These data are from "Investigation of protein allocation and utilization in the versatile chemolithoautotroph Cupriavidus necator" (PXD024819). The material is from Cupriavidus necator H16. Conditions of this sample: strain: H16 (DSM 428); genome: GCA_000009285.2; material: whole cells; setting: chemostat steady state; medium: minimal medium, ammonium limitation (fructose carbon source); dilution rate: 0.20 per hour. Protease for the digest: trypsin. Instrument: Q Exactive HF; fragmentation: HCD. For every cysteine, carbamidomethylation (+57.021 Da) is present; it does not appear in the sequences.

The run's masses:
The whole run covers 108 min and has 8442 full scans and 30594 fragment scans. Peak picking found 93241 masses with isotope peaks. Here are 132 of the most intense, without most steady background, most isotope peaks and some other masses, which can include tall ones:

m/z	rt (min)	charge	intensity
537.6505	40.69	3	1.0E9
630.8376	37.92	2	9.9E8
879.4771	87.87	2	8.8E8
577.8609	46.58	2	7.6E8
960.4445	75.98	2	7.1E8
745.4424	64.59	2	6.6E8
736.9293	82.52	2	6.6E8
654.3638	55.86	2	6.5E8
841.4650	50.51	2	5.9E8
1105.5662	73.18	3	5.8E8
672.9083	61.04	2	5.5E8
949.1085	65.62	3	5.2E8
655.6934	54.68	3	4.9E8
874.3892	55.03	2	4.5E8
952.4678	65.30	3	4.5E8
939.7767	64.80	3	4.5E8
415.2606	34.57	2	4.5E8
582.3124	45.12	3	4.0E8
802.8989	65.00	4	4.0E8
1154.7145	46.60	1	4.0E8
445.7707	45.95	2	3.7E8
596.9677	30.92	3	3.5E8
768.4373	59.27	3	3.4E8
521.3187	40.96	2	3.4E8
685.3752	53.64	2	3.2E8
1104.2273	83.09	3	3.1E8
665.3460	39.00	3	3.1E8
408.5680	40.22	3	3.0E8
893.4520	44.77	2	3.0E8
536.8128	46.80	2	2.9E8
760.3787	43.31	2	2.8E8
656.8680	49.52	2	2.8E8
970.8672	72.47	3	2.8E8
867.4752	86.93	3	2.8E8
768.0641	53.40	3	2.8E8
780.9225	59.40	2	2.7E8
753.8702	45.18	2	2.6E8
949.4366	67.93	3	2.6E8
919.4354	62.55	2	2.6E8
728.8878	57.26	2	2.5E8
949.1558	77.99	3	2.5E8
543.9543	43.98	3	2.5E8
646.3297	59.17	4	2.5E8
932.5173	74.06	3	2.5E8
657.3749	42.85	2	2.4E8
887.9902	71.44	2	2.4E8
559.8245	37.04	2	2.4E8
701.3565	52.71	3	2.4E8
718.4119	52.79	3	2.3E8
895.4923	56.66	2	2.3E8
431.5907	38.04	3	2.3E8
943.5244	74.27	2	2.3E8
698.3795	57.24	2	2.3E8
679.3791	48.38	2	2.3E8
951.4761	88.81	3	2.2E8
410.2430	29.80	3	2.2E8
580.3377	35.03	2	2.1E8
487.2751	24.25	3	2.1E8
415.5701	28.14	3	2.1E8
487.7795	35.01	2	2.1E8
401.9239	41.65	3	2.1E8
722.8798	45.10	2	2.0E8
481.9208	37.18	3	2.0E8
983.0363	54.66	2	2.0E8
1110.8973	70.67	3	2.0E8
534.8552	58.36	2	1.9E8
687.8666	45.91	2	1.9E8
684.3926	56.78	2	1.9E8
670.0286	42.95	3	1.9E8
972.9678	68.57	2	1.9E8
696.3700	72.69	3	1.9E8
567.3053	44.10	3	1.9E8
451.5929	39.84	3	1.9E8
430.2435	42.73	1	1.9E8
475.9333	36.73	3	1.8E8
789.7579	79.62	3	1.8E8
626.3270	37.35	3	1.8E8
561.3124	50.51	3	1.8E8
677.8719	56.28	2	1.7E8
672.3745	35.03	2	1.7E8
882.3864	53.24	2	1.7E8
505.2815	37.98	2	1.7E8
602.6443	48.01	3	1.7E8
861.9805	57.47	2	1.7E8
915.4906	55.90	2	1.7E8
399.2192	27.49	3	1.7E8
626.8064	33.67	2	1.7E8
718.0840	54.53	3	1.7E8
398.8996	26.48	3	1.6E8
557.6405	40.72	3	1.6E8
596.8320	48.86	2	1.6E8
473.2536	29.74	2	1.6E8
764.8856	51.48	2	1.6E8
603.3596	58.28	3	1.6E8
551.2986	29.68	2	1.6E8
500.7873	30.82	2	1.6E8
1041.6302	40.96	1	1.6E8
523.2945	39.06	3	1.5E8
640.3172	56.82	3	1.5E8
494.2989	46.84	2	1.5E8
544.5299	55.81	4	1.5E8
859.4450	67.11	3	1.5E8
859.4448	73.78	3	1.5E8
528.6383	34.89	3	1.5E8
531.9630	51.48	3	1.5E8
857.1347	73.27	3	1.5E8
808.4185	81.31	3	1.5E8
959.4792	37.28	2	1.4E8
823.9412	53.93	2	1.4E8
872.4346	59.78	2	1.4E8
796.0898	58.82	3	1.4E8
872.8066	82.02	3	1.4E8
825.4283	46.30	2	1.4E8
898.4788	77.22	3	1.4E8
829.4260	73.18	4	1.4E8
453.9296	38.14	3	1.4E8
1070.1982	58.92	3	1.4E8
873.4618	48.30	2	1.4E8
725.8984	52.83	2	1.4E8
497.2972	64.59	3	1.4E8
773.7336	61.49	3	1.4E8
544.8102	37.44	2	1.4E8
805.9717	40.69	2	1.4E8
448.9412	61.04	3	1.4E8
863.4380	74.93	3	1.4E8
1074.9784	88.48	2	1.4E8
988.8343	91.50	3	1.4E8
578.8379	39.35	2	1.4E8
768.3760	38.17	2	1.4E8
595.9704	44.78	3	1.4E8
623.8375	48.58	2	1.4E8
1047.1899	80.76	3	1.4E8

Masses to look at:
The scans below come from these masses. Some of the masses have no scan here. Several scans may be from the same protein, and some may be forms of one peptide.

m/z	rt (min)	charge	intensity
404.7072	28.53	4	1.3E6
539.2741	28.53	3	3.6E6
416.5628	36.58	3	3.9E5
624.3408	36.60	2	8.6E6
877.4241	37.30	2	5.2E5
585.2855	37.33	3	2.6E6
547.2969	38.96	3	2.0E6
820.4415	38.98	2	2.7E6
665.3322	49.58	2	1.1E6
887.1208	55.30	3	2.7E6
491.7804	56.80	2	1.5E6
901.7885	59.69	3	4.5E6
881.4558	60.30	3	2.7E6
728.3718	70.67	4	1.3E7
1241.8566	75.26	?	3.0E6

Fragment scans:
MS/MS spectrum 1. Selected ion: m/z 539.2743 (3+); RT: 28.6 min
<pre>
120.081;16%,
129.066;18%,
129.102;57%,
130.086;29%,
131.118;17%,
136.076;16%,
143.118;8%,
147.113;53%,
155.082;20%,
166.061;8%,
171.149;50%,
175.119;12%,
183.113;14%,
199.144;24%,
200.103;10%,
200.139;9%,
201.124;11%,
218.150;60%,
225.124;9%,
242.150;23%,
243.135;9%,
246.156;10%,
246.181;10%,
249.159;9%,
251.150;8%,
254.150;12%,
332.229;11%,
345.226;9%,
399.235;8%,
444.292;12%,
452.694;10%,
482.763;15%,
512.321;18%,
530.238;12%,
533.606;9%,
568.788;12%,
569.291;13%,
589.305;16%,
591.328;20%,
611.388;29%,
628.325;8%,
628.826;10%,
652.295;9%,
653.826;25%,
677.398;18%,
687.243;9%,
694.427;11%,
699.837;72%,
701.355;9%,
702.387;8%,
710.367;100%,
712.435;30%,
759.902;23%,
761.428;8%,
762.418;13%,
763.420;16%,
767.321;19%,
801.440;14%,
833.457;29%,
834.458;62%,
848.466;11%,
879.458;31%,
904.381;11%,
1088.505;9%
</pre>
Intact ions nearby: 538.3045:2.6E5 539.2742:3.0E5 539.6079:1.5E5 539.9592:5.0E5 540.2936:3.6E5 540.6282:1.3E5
Identified fragments:
mz,ion
120.081,imm(F)
129.102,y_1-H2O
130.086,y_1-NH3
147.113,y_1
200.139,y_2-H2O
201.124,y_2-NH3
218.150,y_2
399.235,b_3
452.694,y_8^2+
482.763,b_8^2+
512.321,b_4
568.788,b_10^2+
569.291,b_10^2+ isotope
611.388,b_5
652.295,y_6
694.427,b_6-H2O
699.837,b_12^2+
712.435,b_6
767.321,y_7
904.381,y_8
Proposed sequence: RIELVTHDDGFDAK
Certainty: 99%
Source protein: ABC transporter permease (H16_B0061, Q0K557)

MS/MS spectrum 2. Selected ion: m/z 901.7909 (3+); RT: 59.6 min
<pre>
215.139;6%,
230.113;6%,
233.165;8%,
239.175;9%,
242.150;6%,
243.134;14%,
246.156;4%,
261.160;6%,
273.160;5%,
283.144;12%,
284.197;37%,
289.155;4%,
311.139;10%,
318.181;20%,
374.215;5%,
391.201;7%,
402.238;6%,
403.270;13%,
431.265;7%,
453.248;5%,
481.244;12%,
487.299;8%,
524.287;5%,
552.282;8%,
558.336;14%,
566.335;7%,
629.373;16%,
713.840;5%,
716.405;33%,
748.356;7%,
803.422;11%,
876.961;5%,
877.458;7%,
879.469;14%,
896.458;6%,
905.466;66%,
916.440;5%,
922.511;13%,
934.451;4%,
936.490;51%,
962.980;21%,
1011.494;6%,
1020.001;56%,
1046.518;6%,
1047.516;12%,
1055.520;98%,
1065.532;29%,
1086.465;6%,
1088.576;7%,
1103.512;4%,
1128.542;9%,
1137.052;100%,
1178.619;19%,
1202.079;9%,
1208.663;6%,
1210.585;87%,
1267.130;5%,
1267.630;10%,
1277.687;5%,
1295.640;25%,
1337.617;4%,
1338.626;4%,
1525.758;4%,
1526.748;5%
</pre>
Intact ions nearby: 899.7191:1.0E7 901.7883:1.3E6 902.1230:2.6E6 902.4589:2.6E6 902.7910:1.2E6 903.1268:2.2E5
Identified fragments:
mz,ion
215.139,int. LE-CO
230.113,int. SAA
233.165,int. IF-CO
242.150,int. LQ
243.134,int. LE
246.156,y_2
261.160,int. IF
283.144,int. FY-CO
284.197,b_3
311.139,int. FY
318.181,int. GIF
374.215,y_3
403.270,a_4
431.265,b_4
481.244,int. GIFY
487.299,y_4
558.336,y_5
629.373,y_6
713.840,b_13^2+
716.405,y_7
803.422,y_15^2+
876.961,y_16^2+
877.458,y_16^2+ isotope
879.469,y_8
896.458,y_17-H2O^2+
905.466,y_17^2+
936.490,y_9
962.980,y_18^2+
1011.494,y_19-NH3^2+
1020.001,y_19^2+
1046.518,y_20-H2O^2+
1047.516,y_10-H2O
1055.520,y_20^2+
1065.532,y_10
1128.542,y_21-NH3^2+
1137.052,y_21^2+
1178.619,y_11
1202.079,y_22-NH3^2+
1210.585,y_22^2+
1267.130,y_23^2+
1267.630,y_23^2+ isotope
1277.687,y_12
1295.640,y_24^2+
1525.758,b_14
Proposed sequence: IGIFYANDGFGRDVLEGYSAALQAR
Certainty: 99%
Source protein: ABC transporter permease (H16_B0061, Q0K557)

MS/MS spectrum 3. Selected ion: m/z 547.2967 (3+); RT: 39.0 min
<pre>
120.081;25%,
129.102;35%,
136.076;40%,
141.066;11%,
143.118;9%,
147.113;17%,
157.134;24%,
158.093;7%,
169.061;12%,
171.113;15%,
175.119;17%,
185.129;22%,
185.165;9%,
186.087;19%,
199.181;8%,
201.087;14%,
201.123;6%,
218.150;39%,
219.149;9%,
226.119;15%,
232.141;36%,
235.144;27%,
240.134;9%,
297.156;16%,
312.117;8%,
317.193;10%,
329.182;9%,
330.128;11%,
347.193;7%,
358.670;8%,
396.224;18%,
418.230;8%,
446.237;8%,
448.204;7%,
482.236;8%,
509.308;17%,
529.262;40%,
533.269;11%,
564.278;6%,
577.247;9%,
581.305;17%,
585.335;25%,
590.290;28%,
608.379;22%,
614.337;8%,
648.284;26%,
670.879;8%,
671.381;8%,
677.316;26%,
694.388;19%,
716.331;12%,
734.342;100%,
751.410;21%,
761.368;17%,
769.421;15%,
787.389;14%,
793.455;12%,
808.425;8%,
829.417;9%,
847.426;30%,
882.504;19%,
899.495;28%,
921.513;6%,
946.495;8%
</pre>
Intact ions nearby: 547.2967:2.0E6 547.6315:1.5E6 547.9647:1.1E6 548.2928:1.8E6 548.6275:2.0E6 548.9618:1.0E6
Identified fragments:
mz,ion
158.093,a_2
169.061,b_2-NH3
175.119,y_1
186.087,b_2
297.156,int. PQA
317.193,y_3
358.670,y_8-H2O^2+
396.224,int. PQAV
446.237,y_4
482.236,b_5
509.308,int. PQAVL
533.269,y_5
564.278,b_6-NH3
581.305,b_6
590.290,y_6
608.379,int. PQAVLV
677.316,y_7
694.388,b_7
716.331,y_8-H2O
734.342,y_8
793.455,b_8
829.417,y_9-H2O
847.426,y_9
946.495,y_10
Proposed sequence: ANPQAVLVIGSGSEAAR
Certainty: 99%
Source protein: ABC transporter permease (H16_B0061, Q0K557)
Probable second peptide in the scan: RVTIDPSLLAEGEDK, 3+, precursor 548.29. Ions: y_1 147.113, y_4 448.204, y_5 577.247, b_5 585.335, y_6 648.284, y_7 761.368, b_7 769.421, b_8 882.504

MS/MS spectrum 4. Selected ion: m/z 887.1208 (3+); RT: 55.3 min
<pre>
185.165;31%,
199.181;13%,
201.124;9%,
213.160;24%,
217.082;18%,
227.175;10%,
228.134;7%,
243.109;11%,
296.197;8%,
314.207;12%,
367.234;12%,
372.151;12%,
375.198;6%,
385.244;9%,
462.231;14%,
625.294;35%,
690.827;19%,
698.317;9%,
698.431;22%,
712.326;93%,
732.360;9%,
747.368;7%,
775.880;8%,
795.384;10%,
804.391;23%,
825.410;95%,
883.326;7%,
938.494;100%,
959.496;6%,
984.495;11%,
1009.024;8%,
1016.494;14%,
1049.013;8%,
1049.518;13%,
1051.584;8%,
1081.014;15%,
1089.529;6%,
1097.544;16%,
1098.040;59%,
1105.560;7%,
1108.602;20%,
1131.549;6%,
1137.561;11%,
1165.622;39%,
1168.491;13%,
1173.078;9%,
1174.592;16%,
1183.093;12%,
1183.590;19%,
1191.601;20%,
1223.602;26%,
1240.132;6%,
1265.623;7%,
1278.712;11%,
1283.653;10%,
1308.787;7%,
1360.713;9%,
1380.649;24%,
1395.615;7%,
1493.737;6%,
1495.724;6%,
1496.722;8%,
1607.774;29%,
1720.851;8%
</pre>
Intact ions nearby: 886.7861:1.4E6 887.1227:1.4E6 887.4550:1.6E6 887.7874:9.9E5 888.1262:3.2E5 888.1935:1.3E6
Identified fragments:
mz,ion
185.165,a_2
199.181,int. IL-CO
201.124,int. VT
213.160,b_2
227.175,int. IL
228.134,int. LGG
296.197,b_3-H2O
314.207,b_3
367.234,b_4-H2O
375.198,y_3
385.244,b_4
462.231,y_4
625.294,y_5
690.827,b_12^2+
712.326,y_6
747.368,b_13^2+
775.880,b_14^2+
795.384,b_15-H2O^2+
804.391,b_15^2+
825.410,y_7
938.494,y_8
984.495,y_18-CH4SO^2+
1009.024,b_19-NH3^2+
1016.494,y_18^2+
1049.013,y_19-CH4SO^2+
1049.518,y_19-CH4SO^2+ isotope
1051.584,y_9
1081.014,y_19^2+
1105.560,y_20-CH4SO^2+
1108.602,y_10
1137.561,y_20^2+
1165.622,y_11
1173.078,y_21^2+
1191.601,y_22-CH4SO^2+
1223.602,y_22^2+
1265.623,b_11
1278.712,y_12
1380.649,b_12
1493.737,b_13
1607.774,b_15
1720.851,b_16
Proposed sequence: LVTALEGM[Oxidation]RDYDLGGILISYSAER as its M+1 isotope
Certainty: 99%
Source protein: ABC transporter permease (H16_B0061, Q0K557)

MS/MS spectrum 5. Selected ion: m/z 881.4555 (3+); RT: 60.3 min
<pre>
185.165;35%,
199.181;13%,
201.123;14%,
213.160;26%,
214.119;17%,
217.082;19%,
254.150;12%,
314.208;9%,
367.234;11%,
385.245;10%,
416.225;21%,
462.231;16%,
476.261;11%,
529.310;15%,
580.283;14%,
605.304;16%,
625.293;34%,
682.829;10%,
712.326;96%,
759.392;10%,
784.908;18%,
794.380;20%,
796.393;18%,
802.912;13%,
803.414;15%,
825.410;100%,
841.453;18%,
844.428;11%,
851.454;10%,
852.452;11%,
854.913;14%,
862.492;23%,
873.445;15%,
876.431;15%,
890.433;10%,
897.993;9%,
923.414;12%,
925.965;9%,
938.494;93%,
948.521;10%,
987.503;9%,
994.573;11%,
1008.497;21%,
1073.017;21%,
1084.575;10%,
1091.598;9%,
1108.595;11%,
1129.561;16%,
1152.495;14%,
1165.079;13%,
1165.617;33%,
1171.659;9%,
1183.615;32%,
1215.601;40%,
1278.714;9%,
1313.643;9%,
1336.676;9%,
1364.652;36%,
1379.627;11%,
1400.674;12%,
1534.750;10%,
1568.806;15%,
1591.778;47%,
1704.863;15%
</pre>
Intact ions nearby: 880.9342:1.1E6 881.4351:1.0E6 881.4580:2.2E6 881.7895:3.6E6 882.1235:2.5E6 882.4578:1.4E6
Identified fragments:
mz,ion
185.165,a_2
201.123,int. VT
213.160,b_2
314.208,b_3
367.234,b_4-H2O
385.245,b_4
462.231,y_4
625.293,y_5
682.829,b_12^2+
712.326,y_6
796.393,b_15^2+
825.410,y_7
844.428,b_16-NH3^2+
938.494,y_8
1008.497,y_18^2+
1073.017,y_19^2+
1108.595,y_10
1129.561,y_20^2+
1165.079,y_21^2+
1165.617,y_11
1215.601,y_22^2+
1278.714,y_12
1364.652,b_12
1534.750,b_14
1591.778,b_15
1704.863,b_16
Proposed sequence: LVTALEGMRDYDLGGILISYSAER
Certainty: 99%
Source protein: ABC transporter permease (H16_B0061, Q0K557)

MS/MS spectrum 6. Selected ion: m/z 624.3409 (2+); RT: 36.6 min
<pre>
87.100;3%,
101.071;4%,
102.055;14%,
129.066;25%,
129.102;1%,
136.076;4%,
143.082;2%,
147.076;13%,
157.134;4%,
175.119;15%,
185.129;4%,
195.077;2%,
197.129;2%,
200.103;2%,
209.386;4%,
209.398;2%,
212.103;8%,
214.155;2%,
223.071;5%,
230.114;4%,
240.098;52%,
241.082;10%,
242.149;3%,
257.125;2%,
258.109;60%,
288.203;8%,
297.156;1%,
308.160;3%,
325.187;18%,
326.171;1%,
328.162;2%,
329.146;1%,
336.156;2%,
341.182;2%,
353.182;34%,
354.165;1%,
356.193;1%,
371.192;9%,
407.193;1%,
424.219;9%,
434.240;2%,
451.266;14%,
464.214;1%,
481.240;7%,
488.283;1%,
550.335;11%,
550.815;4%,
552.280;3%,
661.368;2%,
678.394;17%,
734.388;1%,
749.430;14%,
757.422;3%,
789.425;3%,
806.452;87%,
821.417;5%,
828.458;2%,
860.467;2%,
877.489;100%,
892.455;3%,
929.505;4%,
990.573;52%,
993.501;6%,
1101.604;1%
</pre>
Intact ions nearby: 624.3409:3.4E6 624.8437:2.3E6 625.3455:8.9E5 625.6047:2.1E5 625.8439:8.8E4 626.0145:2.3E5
Identified fragments:
mz,ion
101.071,imm(Q)
102.055,a_1
129.066,int. AG
136.076,imm(Y)
157.134,int. IA-CO
175.119,y_1
185.129,int. IA
200.103,int. AQ
214.155,int. QI-CO
230.114,a_2
240.098,b_2-H2O
241.082,b_2-NH3
242.149,int. QI
257.125,int. GAQ
258.109,b_2
288.203,y_2
328.162,int. AGAQ
353.182,b_3-H2O
354.165,b_3-NH3
356.193,int. GAQV
371.192,b_3
424.219,b_4-H2O
434.240,y_3-NH3
451.266,y_3
481.240,b_5-H2O
550.335,y_4
552.280,b_6-H2O
661.368,y_5-NH3
678.394,y_5
749.430,y_6
789.425,y_7-NH3
806.452,y_7
860.467,y_8-NH3
877.489,y_8
990.573,y_9
1101.604,y_10-NH3
Proposed sequence: EQIAGAQVYLR
Certainty: 99%
Source protein: ABC transporter permease (H16_B0061, Q0K557)

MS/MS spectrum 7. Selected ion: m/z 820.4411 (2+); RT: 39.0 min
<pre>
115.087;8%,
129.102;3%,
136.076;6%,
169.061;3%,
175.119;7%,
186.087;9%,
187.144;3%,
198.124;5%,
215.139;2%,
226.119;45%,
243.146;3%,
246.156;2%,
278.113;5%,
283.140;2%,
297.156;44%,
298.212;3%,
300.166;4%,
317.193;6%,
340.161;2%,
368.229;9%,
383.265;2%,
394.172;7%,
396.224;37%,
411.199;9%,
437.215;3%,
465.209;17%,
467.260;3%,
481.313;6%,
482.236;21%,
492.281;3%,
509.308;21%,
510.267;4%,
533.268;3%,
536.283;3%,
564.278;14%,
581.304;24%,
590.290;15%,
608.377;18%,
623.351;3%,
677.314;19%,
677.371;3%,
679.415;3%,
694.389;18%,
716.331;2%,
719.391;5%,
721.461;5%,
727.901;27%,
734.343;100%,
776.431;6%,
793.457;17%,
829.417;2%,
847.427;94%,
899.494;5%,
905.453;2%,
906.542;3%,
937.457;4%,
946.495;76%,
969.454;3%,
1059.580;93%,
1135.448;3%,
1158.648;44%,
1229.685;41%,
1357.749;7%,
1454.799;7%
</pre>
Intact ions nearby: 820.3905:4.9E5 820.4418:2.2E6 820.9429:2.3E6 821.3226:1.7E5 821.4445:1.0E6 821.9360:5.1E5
The same neutral mass as scan 3, at another charge and at about the same time. Shared peaks include scan 3's b_8, y_1, y_3, y_5, y_6, y_8, y_9 and y_10.
Identified fragments:
mz,ion
169.061,b_2-NH3
175.119,y_1
186.087,b_2
198.124,int. PQ-CO
226.119,int. PQ
246.156,y_2
283.140,b_3
297.156,int. PQA
300.166,y_3-NH3
317.193,y_3
340.161,int. NPQ
383.265,int. AVLV
394.172,b_4-NH3
396.224,int. PQAV
411.199,b_4
465.209,b_5-NH3
482.236,b_5
509.308,int. PQAVL
533.268,y_5
564.278,b_6-NH3
581.304,b_6
590.290,y_6
608.377,int. PQAVLV
694.389,b_7
716.331,y_8-H2O
719.391,y_15-NH3^2+
727.901,y_15^2+
734.343,y_8
776.431,b_8-NH3
793.457,b_8
829.417,y_9-H2O
847.427,y_9
906.542,b_9
946.495,y_10
1059.580,y_11
1158.648,y_12
1229.685,y_13
1357.749,y_14
1454.799,y_15
Proposed sequence: ANPQAVLVIGSGSEAAR
Certainty: 99%
Source protein: ABC transporter permease (H16_B0061, Q0K557)

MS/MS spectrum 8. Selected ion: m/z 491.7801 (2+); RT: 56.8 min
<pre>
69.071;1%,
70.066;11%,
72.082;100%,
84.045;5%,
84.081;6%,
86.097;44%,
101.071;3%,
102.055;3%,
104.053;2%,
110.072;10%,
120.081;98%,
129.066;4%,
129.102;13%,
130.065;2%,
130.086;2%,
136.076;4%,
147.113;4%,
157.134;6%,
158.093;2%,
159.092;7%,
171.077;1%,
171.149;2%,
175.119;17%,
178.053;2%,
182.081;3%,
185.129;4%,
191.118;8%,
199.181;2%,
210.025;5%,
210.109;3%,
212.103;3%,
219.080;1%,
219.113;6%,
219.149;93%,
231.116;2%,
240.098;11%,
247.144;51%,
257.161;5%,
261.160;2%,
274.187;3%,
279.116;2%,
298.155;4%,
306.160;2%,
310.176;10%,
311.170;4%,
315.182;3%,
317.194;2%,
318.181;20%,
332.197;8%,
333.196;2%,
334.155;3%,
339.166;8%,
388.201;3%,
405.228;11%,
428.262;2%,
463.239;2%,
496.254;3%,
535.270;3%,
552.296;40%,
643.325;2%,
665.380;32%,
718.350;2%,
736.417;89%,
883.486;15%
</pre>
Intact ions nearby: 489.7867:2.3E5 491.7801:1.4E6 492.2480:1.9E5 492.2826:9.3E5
Identified fragments:
mz,ion
72.082,imm(V)
86.097,imm(L/I)
104.053,imm(M)
120.081,imm(F)
157.134,int. AL-CO
158.093,y_1-NH3
175.119,y_1
185.129,int. AL
191.118,int. FA-CO
219.113,int. FA
219.149,a_2
231.116,int. MV
247.144,b_2
257.161,y_2-NH3
261.160,int. LF
274.187,y_2
279.116,int. FM
318.181,b_3
332.197,int. FAL
333.196,y_5^2+
388.201,y_3-NH3
405.228,y_3
463.239,int. ALFM
535.270,y_4-NH3
552.296,y_4
665.380,y_5
736.417,y_6
883.486,y_7
Proposed sequence: VFALFMVR
Certainty: 99%
Source protein: ABC transporter permease (H16_B0061, Q0K557)

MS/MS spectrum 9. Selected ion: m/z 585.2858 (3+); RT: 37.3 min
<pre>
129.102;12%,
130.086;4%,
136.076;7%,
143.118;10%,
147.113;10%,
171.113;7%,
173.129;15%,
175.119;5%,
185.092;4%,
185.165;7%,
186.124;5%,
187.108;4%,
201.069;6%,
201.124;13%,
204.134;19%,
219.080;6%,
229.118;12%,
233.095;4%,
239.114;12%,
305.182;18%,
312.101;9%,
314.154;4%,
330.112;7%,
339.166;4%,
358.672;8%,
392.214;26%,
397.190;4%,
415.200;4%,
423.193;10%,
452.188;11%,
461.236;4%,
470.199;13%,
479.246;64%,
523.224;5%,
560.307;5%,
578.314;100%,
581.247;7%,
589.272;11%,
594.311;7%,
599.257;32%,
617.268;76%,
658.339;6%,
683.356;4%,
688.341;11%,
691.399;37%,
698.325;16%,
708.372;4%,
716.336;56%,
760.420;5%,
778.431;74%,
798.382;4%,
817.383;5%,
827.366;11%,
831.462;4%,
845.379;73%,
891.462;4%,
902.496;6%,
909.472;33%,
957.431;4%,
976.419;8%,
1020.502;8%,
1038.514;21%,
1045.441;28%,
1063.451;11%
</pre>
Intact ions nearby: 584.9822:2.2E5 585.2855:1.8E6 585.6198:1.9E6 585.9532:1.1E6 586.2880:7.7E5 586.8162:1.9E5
Identified fragments:
mz,ion
129.102,y_1-H2O
130.086,y_1-NH3
147.113,y_1
173.129,int. SI-CO
186.124,y_2-H2O
187.108,y_2-NH3
201.069,int. MS-H2O
201.124,int. SI
204.134,y_2
219.080,int. MS
229.118,int. VE
239.114,b_2
305.182,y_3
358.672,b_7^2+
392.214,y_4
423.193,b_8^2+
452.188,b_5-H2O
461.236,y_5-H2O
470.199,b_5
479.246,y_5
523.224,b_10-H2O^2+
560.307,y_6-H2O
578.314,y_6
589.272,a_6
599.257,b_6-H2O
617.268,b_6
688.341,a_7
691.399,y_7
698.325,b_7-H2O
716.336,b_7
760.420,y_8-H2O
778.431,y_8
817.383,a_8
827.366,b_8-H2O
845.379,b_8
891.462,y_9-H2O
909.472,y_9
976.419,b_9
1020.502,y_10-H2O
1038.514,y_10
1045.441,b_10-H2O
1063.451,b_10
Proposed sequence: HTGSSFVEMSIVSSTGK
Certainty: 99%
Source protein: ABC transporter permease (H16_B0061, Q0K557)

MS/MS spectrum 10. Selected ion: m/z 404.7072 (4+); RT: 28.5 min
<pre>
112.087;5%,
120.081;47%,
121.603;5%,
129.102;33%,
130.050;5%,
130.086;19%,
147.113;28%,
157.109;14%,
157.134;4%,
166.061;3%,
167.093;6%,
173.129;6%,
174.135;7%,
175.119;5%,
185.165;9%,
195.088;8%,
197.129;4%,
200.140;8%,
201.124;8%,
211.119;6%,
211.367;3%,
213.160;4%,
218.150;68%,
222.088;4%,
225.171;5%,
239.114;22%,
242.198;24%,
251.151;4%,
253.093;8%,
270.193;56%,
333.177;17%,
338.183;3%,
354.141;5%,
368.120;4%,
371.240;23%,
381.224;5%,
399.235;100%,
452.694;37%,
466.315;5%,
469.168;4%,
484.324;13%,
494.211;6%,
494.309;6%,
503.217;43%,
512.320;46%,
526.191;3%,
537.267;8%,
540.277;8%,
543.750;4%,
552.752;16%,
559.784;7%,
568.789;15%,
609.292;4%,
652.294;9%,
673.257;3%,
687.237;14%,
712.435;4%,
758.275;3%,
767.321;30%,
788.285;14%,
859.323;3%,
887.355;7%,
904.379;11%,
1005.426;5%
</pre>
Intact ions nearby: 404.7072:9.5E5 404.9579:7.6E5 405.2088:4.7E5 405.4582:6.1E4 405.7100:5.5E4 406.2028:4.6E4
The same neutral mass as scan 1, in a different charge state and at about the same time. The peaks in common include that scan's b_6, b_10^2+, y_1, y_2, y_6, y_7, y_8 and y_8^2+.
Identified fragments:
mz,ion
112.087,imm(R-NH3)
120.081,imm(F)
129.102,y_1-H2O
130.086,y_1-NH3
147.113,y_1
167.093,y_3^2+
185.165,int. LV-CO
200.140,y_2-H2O
201.124,y_2-NH3
211.119,int. TH-CO
213.160,int. LV
218.150,y_2
239.114,int. TH
242.198,a_2
253.093,int. HD
270.193,b_2
333.177,y_3
338.183,int. VTH
354.141,int. THD
368.120,int. HDD
371.240,a_3
381.224,b_3-H2O
399.235,b_3
452.694,y_8^2+
469.168,int. THDD
484.324,a_4
494.211,y_9-H2O^2+
494.309,b_4-H2O
503.217,y_9^2+
512.320,b_4
537.267,y_5
540.277,b_9^2+
543.750,y_10-H2O^2+
552.752,y_10^2+
559.784,b_10-H2O^2+
568.789,b_10^2+
609.292,y_11^2+
652.294,y_6
712.435,b_6
767.321,y_7
887.355,y_8-NH3
904.379,y_8
1005.426,y_9
Proposed sequence: RIELVTHDDGFDAK
Certainty: 99%
Source protein: ABC transporter permease (H16_B0061, Q0K557)

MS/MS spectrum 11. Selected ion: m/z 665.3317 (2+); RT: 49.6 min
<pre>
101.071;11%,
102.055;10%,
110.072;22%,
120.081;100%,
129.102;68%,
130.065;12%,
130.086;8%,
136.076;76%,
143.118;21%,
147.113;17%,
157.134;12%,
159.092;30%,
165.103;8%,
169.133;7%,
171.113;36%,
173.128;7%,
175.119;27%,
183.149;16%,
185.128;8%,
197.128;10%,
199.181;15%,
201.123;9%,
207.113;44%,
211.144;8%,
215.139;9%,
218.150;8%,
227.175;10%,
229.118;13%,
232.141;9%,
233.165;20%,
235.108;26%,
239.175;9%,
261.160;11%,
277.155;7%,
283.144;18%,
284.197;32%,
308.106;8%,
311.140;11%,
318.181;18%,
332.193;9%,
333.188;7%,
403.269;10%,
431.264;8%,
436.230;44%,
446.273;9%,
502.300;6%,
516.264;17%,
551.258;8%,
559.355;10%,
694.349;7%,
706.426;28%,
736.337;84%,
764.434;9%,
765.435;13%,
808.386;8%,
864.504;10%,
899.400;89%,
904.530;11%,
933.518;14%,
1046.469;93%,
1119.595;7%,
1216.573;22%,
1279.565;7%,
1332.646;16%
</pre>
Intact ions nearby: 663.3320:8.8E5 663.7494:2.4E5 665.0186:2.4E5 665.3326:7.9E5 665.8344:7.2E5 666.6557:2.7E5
Identified fragments:
mz,ion
120.081,imm(F)
136.076,imm(Y)
143.118,a_2
171.113,b_2
175.119,y_1
207.113,int. YA-CO
232.141,y_2
233.165,int. IF-CO
235.108,int. YA
261.160,int. IF
283.144,int. FY-CO
284.197,b_3
311.140,int. FY
318.181,int. GIF
403.269,a_4
431.264,b_4
436.230,y_4
551.258,y_5
736.337,y_7
899.400,y_8
1046.469,y_9
1216.573,y_11
Proposed sequence: IGIFYANDGFGR
Certainty: 99%
Source protein: ABC transporter permease (H16_B0061, Q0K557)

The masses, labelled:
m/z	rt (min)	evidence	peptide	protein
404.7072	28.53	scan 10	RIELVTHDDGFDAK	ABC transporter permease (Q0K557)
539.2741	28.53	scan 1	RIELVTHDDGFDAK	ABC transporter permease (Q0K557)
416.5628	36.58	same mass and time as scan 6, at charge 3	EQIAGAQVYLR	ABC transporter permease (Q0K557)
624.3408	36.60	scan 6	EQIAGAQVYLR	ABC transporter permease (Q0K557)
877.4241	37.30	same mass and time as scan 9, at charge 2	HTGSSFVEMSIVSSTGK	ABC transporter permease (Q0K557)
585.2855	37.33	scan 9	HTGSSFVEMSIVSSTGK	ABC transporter permease (Q0K557)
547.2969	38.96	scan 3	ANPQAVLVIGSGSEAAR	ABC transporter permease (Q0K557)
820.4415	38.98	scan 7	ANPQAVLVIGSGSEAAR	ABC transporter permease (Q0K557)
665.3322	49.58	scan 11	IGIFYANDGFGR	ABC transporter permease (Q0K557)
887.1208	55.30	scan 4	LVTALEGM[Oxidation]RDYDLGGILISYSAER as its M+1 isotope	ABC transporter permease (Q0K557)
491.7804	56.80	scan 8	VFALFMVR	ABC transporter permease (Q0K557)
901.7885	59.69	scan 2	IGIFYANDGFGRDVLEGYSAALQAR	ABC transporter permease (Q0K557)
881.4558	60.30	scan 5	LVTALEGMRDYDLGGILISYSAER	ABC transporter permease (Q0K557)
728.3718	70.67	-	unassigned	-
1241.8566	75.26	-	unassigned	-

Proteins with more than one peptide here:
- Scans 1, 2, 3, 4, 5, 6, 7, 8, 9, 10 and 11: 8 peptides of ABC transporter permease (H16_B0061, Q0K557). These scans cover residues 51-61, 73-86, 101-108, 171-195, 222-238 and 335-375 of its 378 residues.